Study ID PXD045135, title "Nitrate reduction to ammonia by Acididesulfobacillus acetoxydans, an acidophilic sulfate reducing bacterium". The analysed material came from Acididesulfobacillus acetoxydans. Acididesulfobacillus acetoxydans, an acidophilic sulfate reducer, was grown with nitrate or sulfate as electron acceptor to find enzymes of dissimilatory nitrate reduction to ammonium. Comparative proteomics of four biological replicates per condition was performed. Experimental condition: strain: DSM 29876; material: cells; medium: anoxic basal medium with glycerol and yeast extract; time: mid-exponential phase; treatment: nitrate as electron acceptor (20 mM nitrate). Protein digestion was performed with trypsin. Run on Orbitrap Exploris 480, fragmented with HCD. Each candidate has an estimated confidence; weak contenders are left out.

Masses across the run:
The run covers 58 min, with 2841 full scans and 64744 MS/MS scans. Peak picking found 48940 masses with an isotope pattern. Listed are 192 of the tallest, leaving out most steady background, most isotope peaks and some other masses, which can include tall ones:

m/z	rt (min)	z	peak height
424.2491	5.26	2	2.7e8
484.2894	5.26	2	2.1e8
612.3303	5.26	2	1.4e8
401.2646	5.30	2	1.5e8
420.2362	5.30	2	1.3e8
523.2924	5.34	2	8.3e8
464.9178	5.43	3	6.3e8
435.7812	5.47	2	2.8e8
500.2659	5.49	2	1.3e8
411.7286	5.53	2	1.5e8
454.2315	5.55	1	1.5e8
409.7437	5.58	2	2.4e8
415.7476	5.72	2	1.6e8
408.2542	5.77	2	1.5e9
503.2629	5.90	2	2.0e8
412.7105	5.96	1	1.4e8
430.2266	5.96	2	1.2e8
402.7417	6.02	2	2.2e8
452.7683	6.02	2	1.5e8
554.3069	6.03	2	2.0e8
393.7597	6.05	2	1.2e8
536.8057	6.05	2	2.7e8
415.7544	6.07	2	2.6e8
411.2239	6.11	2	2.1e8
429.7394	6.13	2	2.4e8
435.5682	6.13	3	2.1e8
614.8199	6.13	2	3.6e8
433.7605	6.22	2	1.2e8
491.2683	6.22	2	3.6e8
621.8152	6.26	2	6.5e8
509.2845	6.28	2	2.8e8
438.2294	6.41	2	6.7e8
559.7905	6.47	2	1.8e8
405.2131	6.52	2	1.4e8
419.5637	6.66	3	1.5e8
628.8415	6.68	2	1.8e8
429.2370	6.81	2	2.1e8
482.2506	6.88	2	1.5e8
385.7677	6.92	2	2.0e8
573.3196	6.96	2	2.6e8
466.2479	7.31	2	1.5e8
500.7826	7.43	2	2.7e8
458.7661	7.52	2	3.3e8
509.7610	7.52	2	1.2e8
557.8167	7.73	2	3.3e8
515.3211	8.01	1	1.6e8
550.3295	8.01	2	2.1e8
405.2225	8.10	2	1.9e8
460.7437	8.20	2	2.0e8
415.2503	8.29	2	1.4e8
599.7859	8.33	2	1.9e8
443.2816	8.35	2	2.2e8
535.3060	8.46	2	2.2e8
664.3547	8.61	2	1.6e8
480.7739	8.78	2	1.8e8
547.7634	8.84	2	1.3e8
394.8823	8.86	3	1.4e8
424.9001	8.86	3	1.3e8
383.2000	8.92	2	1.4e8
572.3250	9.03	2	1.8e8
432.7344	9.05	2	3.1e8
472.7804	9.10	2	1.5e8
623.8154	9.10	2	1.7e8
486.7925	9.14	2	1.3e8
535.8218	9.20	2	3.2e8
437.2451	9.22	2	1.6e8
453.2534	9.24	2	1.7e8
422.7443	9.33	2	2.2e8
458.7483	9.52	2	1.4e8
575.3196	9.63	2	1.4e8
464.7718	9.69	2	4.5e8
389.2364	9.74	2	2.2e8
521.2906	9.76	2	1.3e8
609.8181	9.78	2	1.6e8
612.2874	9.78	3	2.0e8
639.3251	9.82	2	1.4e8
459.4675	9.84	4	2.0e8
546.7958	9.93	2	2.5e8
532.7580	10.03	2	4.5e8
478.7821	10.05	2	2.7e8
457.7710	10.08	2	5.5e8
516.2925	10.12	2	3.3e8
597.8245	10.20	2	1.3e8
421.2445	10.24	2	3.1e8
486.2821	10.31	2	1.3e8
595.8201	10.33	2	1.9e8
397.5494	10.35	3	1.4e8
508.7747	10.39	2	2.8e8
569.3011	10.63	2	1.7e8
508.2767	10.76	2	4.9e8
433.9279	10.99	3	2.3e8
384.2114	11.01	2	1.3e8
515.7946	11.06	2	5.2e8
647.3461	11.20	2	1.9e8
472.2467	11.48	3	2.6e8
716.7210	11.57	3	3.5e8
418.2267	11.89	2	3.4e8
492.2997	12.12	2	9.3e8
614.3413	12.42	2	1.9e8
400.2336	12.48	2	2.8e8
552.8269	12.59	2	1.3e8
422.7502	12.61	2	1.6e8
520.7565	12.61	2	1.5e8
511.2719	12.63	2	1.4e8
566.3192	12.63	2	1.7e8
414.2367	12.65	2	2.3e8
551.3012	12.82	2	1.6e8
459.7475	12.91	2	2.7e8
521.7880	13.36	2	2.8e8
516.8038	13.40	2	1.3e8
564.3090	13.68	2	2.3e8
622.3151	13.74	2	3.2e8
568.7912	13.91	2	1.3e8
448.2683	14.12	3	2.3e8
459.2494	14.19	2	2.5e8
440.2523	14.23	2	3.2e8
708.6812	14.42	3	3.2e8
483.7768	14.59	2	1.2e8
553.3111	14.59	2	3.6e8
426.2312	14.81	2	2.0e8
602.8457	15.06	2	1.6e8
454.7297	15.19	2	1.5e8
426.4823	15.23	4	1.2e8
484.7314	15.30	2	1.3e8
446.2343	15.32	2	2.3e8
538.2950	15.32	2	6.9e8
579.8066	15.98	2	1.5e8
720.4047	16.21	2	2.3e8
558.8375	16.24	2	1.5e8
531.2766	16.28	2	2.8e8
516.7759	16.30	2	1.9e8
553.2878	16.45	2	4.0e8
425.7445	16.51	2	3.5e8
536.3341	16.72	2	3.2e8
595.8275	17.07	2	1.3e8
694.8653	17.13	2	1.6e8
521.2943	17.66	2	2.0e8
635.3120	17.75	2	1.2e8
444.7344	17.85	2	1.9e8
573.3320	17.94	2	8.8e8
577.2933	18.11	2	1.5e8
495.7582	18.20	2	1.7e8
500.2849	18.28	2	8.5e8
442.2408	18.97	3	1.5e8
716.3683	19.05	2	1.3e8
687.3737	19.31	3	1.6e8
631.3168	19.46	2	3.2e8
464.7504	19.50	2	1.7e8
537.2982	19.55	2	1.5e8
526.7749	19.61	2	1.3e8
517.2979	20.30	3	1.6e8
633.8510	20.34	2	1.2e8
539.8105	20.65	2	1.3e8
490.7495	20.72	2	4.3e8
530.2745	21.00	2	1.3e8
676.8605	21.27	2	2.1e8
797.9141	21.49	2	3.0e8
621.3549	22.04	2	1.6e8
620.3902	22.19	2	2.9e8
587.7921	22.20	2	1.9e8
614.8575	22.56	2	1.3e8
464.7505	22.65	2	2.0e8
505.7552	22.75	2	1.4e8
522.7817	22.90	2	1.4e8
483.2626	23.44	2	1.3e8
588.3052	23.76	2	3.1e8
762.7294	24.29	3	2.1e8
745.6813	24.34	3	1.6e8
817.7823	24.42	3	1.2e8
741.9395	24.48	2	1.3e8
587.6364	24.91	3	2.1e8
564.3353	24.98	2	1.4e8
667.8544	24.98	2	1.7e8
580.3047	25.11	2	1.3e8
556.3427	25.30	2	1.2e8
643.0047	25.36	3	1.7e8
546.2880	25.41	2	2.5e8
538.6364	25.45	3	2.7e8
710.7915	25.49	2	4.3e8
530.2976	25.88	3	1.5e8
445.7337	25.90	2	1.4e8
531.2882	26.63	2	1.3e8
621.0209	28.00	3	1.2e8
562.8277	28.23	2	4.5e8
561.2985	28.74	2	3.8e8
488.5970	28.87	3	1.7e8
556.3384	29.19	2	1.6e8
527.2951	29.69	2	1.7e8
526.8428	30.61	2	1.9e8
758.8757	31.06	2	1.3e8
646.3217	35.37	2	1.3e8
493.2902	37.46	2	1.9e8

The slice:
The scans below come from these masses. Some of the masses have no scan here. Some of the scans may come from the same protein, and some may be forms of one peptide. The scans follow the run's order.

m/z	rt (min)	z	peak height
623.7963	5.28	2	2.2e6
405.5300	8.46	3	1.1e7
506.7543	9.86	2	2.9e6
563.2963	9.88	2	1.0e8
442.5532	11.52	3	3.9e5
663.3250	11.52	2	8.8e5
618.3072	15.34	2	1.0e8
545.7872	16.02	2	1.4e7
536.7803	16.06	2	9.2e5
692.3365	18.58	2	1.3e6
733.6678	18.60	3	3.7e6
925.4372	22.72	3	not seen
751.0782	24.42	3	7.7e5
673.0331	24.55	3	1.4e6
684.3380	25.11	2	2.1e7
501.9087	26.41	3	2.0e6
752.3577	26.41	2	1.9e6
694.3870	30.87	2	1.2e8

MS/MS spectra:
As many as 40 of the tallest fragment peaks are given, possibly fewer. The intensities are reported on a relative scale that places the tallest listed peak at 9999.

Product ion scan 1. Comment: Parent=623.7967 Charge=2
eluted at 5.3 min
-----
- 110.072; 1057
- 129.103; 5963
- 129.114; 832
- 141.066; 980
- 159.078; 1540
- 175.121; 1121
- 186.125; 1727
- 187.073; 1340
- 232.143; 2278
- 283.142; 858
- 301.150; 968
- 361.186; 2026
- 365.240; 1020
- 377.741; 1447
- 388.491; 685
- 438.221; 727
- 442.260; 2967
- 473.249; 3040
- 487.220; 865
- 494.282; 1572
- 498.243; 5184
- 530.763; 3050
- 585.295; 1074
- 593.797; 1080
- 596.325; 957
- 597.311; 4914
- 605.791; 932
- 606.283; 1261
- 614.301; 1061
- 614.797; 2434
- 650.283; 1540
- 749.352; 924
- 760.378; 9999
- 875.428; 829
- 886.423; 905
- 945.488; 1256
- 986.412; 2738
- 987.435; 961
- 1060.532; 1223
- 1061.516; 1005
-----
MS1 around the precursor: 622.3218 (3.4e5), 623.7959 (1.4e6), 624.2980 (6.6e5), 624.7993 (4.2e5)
Assignment: GEDGKYVHEGR
Confidence: firm
Assignments: 110.072 -> immonium H, 129.114 -> immonium R, 159.078 -> a2, 175.121 -> y1, 186.125 -> int. GK, 187.073 -> b2, 232.143 -> y2, 301.150 -> int. DGK, 361.186 -> y3, 473.249 -> y8++, 487.220 -> b5, 498.243 -> y4, 530.763 -> y9++, 597.311 -> y5, 614.797 -> p-H2O++, 650.283 -> b6, 749.352 -> b7, 760.378 -> y6, 886.423 -> b8, 945.488 -> y8, 1060.532 -> y9

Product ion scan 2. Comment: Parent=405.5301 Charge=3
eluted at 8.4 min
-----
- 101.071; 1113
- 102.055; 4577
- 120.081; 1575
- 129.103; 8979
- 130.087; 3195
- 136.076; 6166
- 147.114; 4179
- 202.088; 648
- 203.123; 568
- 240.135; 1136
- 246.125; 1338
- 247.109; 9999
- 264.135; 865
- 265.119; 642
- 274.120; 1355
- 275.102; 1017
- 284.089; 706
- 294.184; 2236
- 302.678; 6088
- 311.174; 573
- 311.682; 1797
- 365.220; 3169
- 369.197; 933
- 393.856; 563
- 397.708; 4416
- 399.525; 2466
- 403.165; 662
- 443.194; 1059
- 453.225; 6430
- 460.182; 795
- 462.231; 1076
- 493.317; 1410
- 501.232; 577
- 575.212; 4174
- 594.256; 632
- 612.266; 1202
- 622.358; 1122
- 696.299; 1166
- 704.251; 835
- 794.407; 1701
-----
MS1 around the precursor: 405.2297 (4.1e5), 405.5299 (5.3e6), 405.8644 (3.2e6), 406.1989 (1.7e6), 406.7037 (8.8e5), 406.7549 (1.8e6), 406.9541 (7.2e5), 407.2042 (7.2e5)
Assignment: QYEGDEKAFK
Confidence: firm
Assignments: 101.071 -> a1, 102.055 -> immonium E, 120.081 -> immonium F, 129.103 -> y1-H2O, 130.087 -> y1-NH3, 136.076 -> immonium Y, 147.114 -> y1, 264.135 -> a2, 274.120 -> b2-H2O, 275.102 -> b2-NH3, 294.184 -> y2, 302.678 -> y5-H2O++, 311.682 -> y5++, 365.220 -> y3, 369.197 -> y6++, 397.708 -> y7++, 399.525 -> p-H2O+++, 403.165 -> b3-H2O, 453.225 -> y8-H2O++, 460.182 -> b4-H2O, 462.231 -> y8++, 493.317 -> y4, 575.212 -> b5-H2O, 622.358 -> y5, 704.251 -> b6-H2O, 794.407 -> y7

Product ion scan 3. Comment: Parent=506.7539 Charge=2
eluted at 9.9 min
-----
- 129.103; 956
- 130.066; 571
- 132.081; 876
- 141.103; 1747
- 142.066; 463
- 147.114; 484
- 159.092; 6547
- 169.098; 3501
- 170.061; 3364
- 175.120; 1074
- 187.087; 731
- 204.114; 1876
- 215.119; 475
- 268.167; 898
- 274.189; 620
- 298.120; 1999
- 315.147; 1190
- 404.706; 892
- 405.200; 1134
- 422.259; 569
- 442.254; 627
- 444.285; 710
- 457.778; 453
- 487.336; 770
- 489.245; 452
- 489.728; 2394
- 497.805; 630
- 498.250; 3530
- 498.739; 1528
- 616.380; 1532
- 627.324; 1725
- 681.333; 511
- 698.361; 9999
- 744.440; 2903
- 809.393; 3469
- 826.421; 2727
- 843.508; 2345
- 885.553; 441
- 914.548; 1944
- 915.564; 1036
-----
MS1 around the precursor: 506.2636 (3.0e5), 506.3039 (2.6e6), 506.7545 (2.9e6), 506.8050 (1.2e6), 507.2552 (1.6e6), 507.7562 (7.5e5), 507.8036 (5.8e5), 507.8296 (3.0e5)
Assignment: WQAESHVR
Confidence: firm
Assignments: 159.092 -> immonium W, 175.120 -> y1, 274.189 -> y2, 298.120 -> b2-NH3, 315.147 -> b2, 404.706 -> y7-H2O++, 405.200 -> y7-NH3++, 627.324 -> y5, 681.333 -> y6-NH3, 698.361 -> y6, 809.393 -> y7-NH3, 826.421 -> y7

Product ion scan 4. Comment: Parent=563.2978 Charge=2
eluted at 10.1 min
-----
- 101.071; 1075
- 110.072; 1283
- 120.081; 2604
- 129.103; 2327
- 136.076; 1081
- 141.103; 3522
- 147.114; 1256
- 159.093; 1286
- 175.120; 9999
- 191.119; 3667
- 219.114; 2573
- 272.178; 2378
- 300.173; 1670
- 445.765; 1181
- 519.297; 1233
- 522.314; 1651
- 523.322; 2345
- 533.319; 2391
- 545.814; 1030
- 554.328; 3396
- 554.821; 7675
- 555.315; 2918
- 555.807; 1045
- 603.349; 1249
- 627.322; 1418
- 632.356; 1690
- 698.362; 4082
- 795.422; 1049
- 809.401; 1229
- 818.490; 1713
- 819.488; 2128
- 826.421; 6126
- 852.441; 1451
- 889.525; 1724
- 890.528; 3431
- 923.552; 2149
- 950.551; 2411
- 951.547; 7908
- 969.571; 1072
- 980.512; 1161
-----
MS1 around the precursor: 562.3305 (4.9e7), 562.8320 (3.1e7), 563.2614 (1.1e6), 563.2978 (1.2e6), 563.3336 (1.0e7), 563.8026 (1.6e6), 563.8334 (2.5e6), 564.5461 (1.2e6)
Against scan 3, the neutral mass is about 113.09 Da heavier. The two peak together, so the shorter may have broken off the longer in the ion source. Recurring here: scan 3's y1, y5, y6 and y7.
Assignment: IWQAESHVR
Confidence: firm
Assignments: 101.071 -> immonium Q, 110.072 -> immonium H, 159.093 -> immonium W, 175.120 -> y1, 272.178 -> a2, 300.173 -> b2, 627.322 -> y5, 698.362 -> y6, 809.401 -> y7-NH3, 826.421 -> y7

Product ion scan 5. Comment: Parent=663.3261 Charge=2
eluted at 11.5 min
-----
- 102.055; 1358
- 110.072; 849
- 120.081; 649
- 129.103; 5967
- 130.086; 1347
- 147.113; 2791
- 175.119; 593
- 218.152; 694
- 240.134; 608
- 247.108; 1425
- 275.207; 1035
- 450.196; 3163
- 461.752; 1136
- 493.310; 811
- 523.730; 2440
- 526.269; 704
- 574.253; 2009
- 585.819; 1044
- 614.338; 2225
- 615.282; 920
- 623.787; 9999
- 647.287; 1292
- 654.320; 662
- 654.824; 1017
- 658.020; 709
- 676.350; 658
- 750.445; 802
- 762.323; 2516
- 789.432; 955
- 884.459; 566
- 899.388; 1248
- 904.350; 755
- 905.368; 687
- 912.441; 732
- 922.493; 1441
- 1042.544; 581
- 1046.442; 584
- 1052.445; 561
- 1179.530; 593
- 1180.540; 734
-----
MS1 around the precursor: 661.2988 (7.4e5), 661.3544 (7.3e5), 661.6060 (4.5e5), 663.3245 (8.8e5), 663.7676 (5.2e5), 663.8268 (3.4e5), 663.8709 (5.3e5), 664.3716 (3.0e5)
Assignment: [Gln->pyro-Glu]-QYEGDEKAFKK
Confidence: firm
Assignments: 102.055 -> immonium E, 120.081 -> immonium F, 129.103 -> y1-H2O, 130.086 -> y1-NH3, 147.113 -> y1, 247.108 -> a2, 275.207 -> y2, 461.752 -> y8++, 493.310 -> y4, 526.269 -> y9++, 654.320 -> p-H2O++, 654.824 -> p-H2O++ iso1, 750.445 -> y6, 922.493 -> y8, 1179.530 -> b10, 1180.540 -> b10 iso1

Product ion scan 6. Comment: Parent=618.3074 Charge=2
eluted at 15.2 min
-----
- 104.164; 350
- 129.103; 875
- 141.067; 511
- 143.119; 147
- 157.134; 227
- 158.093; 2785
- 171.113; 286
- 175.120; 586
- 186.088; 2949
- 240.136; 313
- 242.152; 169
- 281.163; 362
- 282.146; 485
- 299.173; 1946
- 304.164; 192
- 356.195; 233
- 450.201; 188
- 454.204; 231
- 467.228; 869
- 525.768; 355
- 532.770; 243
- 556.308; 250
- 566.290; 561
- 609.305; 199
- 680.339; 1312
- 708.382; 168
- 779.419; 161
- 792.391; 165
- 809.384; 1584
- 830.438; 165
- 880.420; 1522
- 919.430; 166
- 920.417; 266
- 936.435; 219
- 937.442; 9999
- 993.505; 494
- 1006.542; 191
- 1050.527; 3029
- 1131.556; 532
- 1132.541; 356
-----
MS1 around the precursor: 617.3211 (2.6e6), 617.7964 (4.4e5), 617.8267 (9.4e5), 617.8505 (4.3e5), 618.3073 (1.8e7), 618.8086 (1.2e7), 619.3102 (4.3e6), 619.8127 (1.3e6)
Assignment: NALGAENVYER
Confidence: firm
Assignments: 143.119 -> int. LG-CO, 158.093 -> a2, 171.113 -> int. LG, 175.120 -> y1, 186.088 -> b2, 242.152 -> int. ALG, 281.163 -> b3-H2O, 282.146 -> b3-NH3, 299.173 -> b3, 304.164 -> y2, 356.195 -> b4, 450.201 -> y3-NH3, 467.228 -> y3, 525.768 -> y9++, 609.305 -> p-H2O++, 680.339 -> y5, 809.384 -> y6, 880.420 -> y7, 919.430 -> y8-H2O, 920.417 -> y8-NH3, 937.442 -> y8, 1050.527 -> y9

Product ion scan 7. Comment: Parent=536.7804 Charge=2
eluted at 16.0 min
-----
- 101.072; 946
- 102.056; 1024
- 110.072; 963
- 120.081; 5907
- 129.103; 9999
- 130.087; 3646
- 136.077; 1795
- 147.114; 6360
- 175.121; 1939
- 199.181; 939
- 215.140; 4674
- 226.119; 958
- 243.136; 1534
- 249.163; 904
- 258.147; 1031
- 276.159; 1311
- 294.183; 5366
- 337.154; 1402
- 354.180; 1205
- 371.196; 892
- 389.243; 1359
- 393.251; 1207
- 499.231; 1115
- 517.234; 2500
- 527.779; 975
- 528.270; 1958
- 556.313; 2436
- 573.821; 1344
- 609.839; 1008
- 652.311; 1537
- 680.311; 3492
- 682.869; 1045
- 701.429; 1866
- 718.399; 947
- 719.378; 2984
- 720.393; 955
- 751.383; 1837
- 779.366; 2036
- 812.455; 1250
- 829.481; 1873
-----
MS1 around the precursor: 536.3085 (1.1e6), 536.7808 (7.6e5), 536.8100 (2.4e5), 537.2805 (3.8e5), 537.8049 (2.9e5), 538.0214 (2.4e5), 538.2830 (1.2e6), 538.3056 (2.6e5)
Assignment: [Glu->pyro-Glu]-ENKYYVFK
Confidence: fair
Assignments: 102.056 -> immonium E, 120.081 -> immonium F, 129.103 -> y1-H2O, 130.087 -> y1-NH3, 136.077 -> immonium Y, 147.114 -> y1, 294.183 -> y2, 337.154 -> b3-NH3, 354.180 -> b3, 393.251 -> y3, 499.231 -> b4-H2O, 517.234 -> b4, 527.779 -> p-H2O++, 528.270 -> p-NH3++, 556.313 -> y4, 652.311 -> a5, 680.311 -> b5, 719.378 -> y5, 751.383 -> a6, 779.366 -> b6

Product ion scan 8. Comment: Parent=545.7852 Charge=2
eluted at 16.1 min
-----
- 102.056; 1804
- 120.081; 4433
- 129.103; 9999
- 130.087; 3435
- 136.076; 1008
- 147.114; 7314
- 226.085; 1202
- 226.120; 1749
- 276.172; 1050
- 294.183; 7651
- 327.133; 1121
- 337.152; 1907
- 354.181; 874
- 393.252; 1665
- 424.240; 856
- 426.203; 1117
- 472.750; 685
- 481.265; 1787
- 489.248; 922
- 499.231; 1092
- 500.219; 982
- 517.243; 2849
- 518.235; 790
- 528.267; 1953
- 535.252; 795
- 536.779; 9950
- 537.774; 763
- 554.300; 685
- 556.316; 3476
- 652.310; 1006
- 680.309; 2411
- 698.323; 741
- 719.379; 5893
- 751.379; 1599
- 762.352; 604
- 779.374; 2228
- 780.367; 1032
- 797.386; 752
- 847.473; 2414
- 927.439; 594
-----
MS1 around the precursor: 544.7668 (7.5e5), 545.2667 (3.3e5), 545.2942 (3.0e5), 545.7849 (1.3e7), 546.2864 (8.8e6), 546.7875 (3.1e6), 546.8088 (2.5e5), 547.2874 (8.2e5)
Assignment: ENKYYVFK
Confidence: firm
Assignments: 102.056 -> a1, 120.081 -> immonium F, 129.103 -> y1-H2O, 130.087 -> y1-NH3, 136.076 -> immonium Y, 147.114 -> y1, 226.085 -> b2-H2O, 276.172 -> y2-H2O, 294.183 -> y2, 327.133 -> int. YY, 354.181 -> b3-H2O, 393.252 -> y3, 424.240 -> y6++, 426.203 -> int. YYV, 472.750 -> y7-NH3++, 481.265 -> y7++, 517.243 -> b4-H2O, 535.252 -> b4, 536.779 -> p-H2O++, 554.300 -> int. KYYV, 556.316 -> y4, 680.309 -> b5-H2O, 698.323 -> b5, 719.379 -> y5, 779.374 -> b6-H2O, 780.367 -> b6-NH3, 797.386 -> b6, 847.473 -> y6

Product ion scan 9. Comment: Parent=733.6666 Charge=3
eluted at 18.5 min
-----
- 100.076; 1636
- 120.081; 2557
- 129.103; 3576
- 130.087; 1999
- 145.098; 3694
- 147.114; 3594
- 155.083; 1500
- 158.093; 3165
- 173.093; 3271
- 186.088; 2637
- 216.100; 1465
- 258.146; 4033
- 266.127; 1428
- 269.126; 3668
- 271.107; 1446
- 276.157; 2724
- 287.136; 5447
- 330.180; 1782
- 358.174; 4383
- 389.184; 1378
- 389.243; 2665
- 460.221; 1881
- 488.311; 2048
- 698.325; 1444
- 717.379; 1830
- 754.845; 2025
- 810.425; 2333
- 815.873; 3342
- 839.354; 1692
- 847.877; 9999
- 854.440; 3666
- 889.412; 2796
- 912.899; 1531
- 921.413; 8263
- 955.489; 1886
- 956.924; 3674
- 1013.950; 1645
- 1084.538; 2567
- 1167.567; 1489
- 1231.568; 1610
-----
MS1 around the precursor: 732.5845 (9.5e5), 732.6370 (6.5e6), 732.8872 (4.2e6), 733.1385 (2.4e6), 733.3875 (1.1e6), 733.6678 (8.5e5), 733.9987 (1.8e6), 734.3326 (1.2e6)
Assignment: ATNAFGENYM[Oxidation]ETHNDVLEK
Confidence: firm
Assignments: 120.081 -> immonium F, 129.103 -> y1-H2O, 130.087 -> y1-NH3, 145.098 -> a2, 147.114 -> y1, 155.083 -> b2-H2O, 158.093 -> int. NA-CO, 173.093 -> b2, 186.088 -> int. NA, 216.100 -> int. TN, 258.146 -> y2-H2O, 269.126 -> b3-H2O, 276.157 -> y2, 287.136 -> b3, 330.180 -> a4, 358.174 -> b4, 389.243 -> y3, 488.311 -> y4, 717.379 -> y6, 754.845 -> y12++, 815.873 -> y14-CH4SO++, 839.354 -> y14-NH3++, 847.877 -> y14++, 854.440 -> y7, 889.412 -> y15-CH4SO++, 912.899 -> y15-NH3++, 921.413 -> y15++, 955.489 -> y8, 956.924 -> y16++, 1013.950 -> y17++, 1084.538 -> y9, 1167.567 -> y10-CH4SO, 1231.568 -> y10

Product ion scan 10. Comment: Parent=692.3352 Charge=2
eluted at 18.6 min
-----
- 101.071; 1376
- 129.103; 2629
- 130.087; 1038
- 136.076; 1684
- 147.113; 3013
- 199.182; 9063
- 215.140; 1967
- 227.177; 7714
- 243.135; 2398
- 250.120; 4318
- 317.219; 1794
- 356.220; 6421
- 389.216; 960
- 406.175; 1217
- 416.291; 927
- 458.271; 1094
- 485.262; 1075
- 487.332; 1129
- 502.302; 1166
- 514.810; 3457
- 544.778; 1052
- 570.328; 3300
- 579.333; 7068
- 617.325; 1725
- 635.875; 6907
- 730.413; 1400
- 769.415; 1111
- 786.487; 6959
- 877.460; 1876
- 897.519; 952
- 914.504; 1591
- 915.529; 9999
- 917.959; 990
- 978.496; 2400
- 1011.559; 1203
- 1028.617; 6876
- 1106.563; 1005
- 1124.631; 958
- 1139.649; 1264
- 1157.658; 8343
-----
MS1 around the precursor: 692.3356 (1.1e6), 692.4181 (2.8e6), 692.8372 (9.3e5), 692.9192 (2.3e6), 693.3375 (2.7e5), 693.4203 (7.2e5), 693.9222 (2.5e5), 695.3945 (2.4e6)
Assignment: NYQTM[Oxidation]LDLNAGK
Confidence: firm
Assignments: 101.071 -> immonium Q, 129.103 -> y1-H2O, 130.087 -> y1-NH3, 136.076 -> immonium Y, 147.113 -> y1, 250.120 -> a2, 389.216 -> y4, 406.175 -> b3, 502.302 -> y5, 544.778 -> y10-H2O++, 617.325 -> y6, 730.413 -> y7, 914.504 -> y9-CH4SO, 978.496 -> y9, 1106.563 -> y10
Further peaks fit a co-eluting peptide: ILEIEGNKAVGIK, 2+, precursor 692.42. Ions: 227.177 -> b2, 317.219 -> y3, 356.220 -> b3, 416.291 -> y4, 769.415 -> b7, 786.487 -> y8, 915.529 -> y9, 1028.617 -> y10, 1124.631 -> b11, 1157.658 -> y11

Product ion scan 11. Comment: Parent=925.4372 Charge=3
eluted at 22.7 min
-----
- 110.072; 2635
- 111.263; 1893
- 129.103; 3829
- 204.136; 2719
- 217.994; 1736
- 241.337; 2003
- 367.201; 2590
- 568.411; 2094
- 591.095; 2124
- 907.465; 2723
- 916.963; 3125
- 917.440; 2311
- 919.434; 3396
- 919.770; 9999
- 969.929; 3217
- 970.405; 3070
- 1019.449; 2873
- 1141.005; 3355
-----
Assignment: SRATNAFGENYMETHNDVLEKYGK
Confidence: tentative
Assignments: 110.072 -> immonium H, 129.103 -> y1-H2O, 204.136 -> y2, 367.201 -> y3, 919.434 -> p-H2O+++, 919.770 -> p-NH3+++, 1019.449 -> b18++

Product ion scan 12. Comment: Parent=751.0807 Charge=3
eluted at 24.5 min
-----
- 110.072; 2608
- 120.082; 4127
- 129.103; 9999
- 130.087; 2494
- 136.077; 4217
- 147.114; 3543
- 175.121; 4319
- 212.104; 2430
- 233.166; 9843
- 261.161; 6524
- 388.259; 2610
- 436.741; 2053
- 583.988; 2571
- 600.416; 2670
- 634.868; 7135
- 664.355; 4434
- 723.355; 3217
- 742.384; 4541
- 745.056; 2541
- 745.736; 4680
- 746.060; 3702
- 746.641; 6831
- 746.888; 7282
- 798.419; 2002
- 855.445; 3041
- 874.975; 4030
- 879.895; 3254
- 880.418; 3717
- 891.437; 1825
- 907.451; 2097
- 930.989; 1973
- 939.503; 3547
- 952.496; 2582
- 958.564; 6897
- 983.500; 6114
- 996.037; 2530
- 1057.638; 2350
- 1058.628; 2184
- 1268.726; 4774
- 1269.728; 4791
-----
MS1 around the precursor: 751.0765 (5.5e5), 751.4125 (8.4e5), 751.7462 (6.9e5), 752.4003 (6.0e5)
Assignment: FILEHNTQPNVDDKLVAGLK
Confidence: firm
Assignments: 110.072 -> immonium H, 120.082 -> immonium F, 129.103 -> y1-H2O, 130.087 -> y1-NH3, 147.114 -> y1, 212.104 -> int. PN, 233.166 -> a2, 261.161 -> b2, 388.259 -> y4, 600.416 -> y6, 634.868 -> y12++, 855.445 -> b7, 874.975 -> y16++, 930.989 -> y17-NH3++, 939.503 -> y17++, 958.564 -> y9, 983.500 -> b8, 996.037 -> y18++, 1057.638 -> y10, 1268.726 -> y12, 1269.728 -> y12 iso1

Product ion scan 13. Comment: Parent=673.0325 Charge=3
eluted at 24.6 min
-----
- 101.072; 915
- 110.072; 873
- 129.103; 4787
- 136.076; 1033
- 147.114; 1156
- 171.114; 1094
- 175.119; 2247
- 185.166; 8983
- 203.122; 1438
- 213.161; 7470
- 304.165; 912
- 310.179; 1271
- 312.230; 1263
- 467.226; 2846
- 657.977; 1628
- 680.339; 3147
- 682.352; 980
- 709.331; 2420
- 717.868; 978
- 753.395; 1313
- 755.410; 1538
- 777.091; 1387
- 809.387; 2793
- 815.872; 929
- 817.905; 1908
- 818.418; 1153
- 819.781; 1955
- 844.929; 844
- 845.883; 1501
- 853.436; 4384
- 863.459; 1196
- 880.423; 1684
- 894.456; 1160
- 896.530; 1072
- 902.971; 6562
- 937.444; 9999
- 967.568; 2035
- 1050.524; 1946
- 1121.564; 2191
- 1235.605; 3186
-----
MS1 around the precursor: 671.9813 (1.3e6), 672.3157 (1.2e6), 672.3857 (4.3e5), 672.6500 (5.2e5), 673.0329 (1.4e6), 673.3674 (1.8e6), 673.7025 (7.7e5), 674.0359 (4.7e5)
Relative to scan 6, the neutral mass is about 781.48 Da heavier. Recurring here: scan 6's y1, y2, y3, y5, y6, y7, y8 and y9. Moved by the same mass: scan 6's b2 to 967.568 (b10 here).
Assignment: VIVAEAAKNALGAENVYER
Confidence: firm
Assignments: 136.076 -> immonium Y, 171.114 -> int. VA, 175.119 -> y1, 185.166 -> a2, 213.161 -> b2, 304.165 -> y2, 312.230 -> b3, 467.226 -> y3, 680.339 -> y5, 682.352 -> y12++, 717.868 -> y13++, 753.395 -> y14++, 809.387 -> y6, 817.905 -> y15++, 844.929 -> y16-NH3++, 853.436 -> y16++, 880.423 -> y7, 894.456 -> y17-NH3++, 896.530 -> b9, 902.971 -> y17++, 937.444 -> y8, 967.568 -> b10, 1050.524 -> y9, 1121.564 -> y10, 1235.605 -> y11

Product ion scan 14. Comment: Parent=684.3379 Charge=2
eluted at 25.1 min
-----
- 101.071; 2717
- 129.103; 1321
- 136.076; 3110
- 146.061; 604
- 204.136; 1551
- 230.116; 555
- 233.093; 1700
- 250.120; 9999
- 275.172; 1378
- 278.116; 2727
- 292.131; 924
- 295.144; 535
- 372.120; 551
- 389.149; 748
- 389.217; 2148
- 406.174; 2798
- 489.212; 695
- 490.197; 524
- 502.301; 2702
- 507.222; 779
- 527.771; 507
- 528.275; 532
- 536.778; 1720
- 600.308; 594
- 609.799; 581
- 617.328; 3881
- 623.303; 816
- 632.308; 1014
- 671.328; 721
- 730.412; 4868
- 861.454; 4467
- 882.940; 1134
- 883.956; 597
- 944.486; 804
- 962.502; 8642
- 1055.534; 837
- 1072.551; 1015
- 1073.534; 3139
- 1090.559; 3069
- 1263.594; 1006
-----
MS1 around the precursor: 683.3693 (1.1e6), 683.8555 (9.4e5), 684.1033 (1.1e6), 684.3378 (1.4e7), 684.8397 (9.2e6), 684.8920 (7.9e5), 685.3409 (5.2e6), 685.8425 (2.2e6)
Compared with scan 10, this peptide measures about 15.99 Da lighter. Recurring here: scan 10's b3, y4, y5, y6 and y7. Moved by the same mass: scan 10's y9 to 962.502, y10 to 1090.559.
Assignment: NYQTMLDLNAGK
Confidence: firm
Assignments: 101.071 -> immonium Q, 129.103 -> y1-H2O, 136.076 -> immonium Y, 204.136 -> y2, 230.116 -> int. QT, 250.120 -> a2, 275.172 -> y3, 278.116 -> b2, 292.131 -> int. YQ, 389.149 -> b3-NH3, 389.217 -> y4, 406.174 -> b3, 489.212 -> b4-H2O, 490.197 -> b4-NH3, 502.301 -> y5, 507.222 -> b4, 536.778 -> y10-H2O++, 617.328 -> y6, 730.412 -> y7, 861.454 -> y8, 944.486 -> y9-H2O, 962.502 -> y9, 1072.551 -> y10-H2O, 1073.534 -> y10-NH3, 1090.559 -> y10

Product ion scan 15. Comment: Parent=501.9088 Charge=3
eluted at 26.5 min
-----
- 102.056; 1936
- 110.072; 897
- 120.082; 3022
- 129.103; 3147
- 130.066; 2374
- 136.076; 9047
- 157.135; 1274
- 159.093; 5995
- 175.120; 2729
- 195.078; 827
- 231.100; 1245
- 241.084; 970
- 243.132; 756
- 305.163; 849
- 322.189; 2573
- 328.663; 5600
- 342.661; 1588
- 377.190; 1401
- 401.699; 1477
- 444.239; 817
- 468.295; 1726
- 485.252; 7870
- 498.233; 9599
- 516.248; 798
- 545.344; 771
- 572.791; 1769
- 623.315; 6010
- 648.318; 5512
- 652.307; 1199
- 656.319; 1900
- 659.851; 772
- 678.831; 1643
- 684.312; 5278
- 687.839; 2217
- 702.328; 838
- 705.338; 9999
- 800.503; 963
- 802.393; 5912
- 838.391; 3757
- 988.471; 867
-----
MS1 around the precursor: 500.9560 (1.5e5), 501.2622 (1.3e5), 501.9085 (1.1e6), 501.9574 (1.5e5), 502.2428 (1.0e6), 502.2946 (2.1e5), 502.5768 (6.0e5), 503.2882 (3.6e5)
Assignment: EETRWPGYYFR
Confidence: firm
Assignments: 102.056 -> a1, 120.082 -> immonium F, 136.076 -> immonium Y, 159.093 -> immonium W, 175.120 -> y1, 231.100 -> a2, 241.084 -> b2-H2O, 243.132 -> y3++, 305.163 -> y2-NH3, 322.189 -> y2, 342.661 -> b5-H2O++, 401.699 -> y6++, 444.239 -> int. TRW, 485.252 -> y3, 498.233 -> b4-H2O, 516.248 -> b4, 572.791 -> y8++, 623.315 -> y9++, 648.318 -> y4, 678.831 -> y10-H2O++, 684.312 -> b5-H2O, 687.839 -> y10++, 702.328 -> b5, 705.338 -> y5, 802.393 -> y6, 838.391 -> b7-H2O, 988.471 -> y7

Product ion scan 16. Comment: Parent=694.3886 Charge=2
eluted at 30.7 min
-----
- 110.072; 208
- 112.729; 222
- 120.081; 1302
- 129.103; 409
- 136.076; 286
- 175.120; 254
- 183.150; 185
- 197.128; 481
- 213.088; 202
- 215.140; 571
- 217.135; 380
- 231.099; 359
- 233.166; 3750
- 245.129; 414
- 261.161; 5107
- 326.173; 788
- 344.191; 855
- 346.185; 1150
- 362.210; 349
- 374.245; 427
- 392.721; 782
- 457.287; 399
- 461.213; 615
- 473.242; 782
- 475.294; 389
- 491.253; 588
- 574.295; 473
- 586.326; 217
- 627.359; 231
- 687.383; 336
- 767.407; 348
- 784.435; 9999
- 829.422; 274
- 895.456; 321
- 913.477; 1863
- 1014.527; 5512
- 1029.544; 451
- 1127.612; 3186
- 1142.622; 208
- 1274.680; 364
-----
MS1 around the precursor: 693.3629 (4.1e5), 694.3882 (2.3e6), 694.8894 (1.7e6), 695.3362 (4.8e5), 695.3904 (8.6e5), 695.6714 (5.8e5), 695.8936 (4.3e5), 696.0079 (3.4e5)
Assignment: IFITEPLLDNGR
Confidence: firm
Assignments: 120.081 -> immonium F, 175.120 -> y1, 197.128 -> int. IT-H2O, 213.088 -> int. TE-H2O, 215.140 -> int. IT, 231.099 -> int. TE, 233.166 -> a2, 261.161 -> b2, 344.191 -> y6++, 346.185 -> y3, 362.210 -> int. FIT, 374.245 -> b3, 392.721 -> y7++, 457.287 -> b4-H2O, 461.213 -> y4, 475.294 -> b4, 491.253 -> int. FITE, 574.295 -> y5, 586.326 -> b5-H2O, 687.383 -> y6, 767.407 -> y7-NH3, 784.435 -> y7, 913.477 -> y8, 1014.527 -> y9, 1127.612 -> y10, 1274.680 -> y11

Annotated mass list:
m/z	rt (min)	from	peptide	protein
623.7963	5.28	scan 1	GEDGKYVHEGR	Adenylyl-sulfate reductase (A0A8S0XAH9)
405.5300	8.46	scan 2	QYEGDEKAFK	Adenylyl-sulfate reductase (A0A8S0XAH9)
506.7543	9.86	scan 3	WQAESHVR	Adenylyl-sulfate reductase (A0A8S0XAH9)
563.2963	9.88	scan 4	IWQAESHVR	Adenylyl-sulfate reductase (A0A8S0XAH9)
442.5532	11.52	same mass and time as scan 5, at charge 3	[Gln->pyro-Glu]-QYEGDEKAFKK	Adenylyl-sulfate reductase (A0A8S0XAH9)
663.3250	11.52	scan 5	[Gln->pyro-Glu]-QYEGDEKAFKK	Adenylyl-sulfate reductase (A0A8S0XAH9)
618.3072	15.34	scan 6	NALGAENVYER	Adenylyl-sulfate reductase (A0A8S0XAH9)
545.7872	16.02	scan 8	ENKYYVFK	Adenylyl-sulfate reductase (A0A8S0XAH9)
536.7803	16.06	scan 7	[Glu->pyro-Glu]-ENKYYVFK (uncertain)	Adenylyl-sulfate reductase (A0A8S0XAH9), if the peptide is right
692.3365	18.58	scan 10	NYQTM[Oxidation]LDLNAGK	Adenylyl-sulfate reductase (A0A8S0XAH9)
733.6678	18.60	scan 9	ATNAFGENYM[Oxidation]ETHNDVLEK	Adenylyl-sulfate reductase (A0A8S0XAH9)
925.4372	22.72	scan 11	SRATNAFGENYMETHNDVLEKYGK (uncertain)	Adenylyl-sulfate reductase (A0A8S0XAH9), if the peptide is right
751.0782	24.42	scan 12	FILEHNTQPNVDDKLVAGLK	Adenylyl-sulfate reductase (A0A8S0XAH9)
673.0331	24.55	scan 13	VIVAEAAKNALGAENVYER	Adenylyl-sulfate reductase (A0A8S0XAH9)
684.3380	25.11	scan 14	NYQTMLDLNAGK	Adenylyl-sulfate reductase (A0A8S0XAH9)
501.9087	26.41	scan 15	EETRWPGYYFR	Adenylyl-sulfate reductase (A0A8S0XAH9)
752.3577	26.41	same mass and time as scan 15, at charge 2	EETRWPGYYFR	Adenylyl-sulfate reductase (A0A8S0XAH9)
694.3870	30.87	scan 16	IFITEPLLDNGR	Adenylyl-sulfate reductase (A0A8S0XAH9)

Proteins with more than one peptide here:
- Scans 1, 2, 3, 4, 5, 6, 8, 9, 10, 12, 13, 14, 15 and 16: 13 peptides of Adenylyl-sulfate reductase (DEACI_0465, A0A8S0XAH9). These scans cover residues 119-129, 141-171, 182-189, 267-285, 301-312, 329-339, 453-472, 565-573 and 579-589 of its 629 residues. Scans 7 and 11 may belong here too.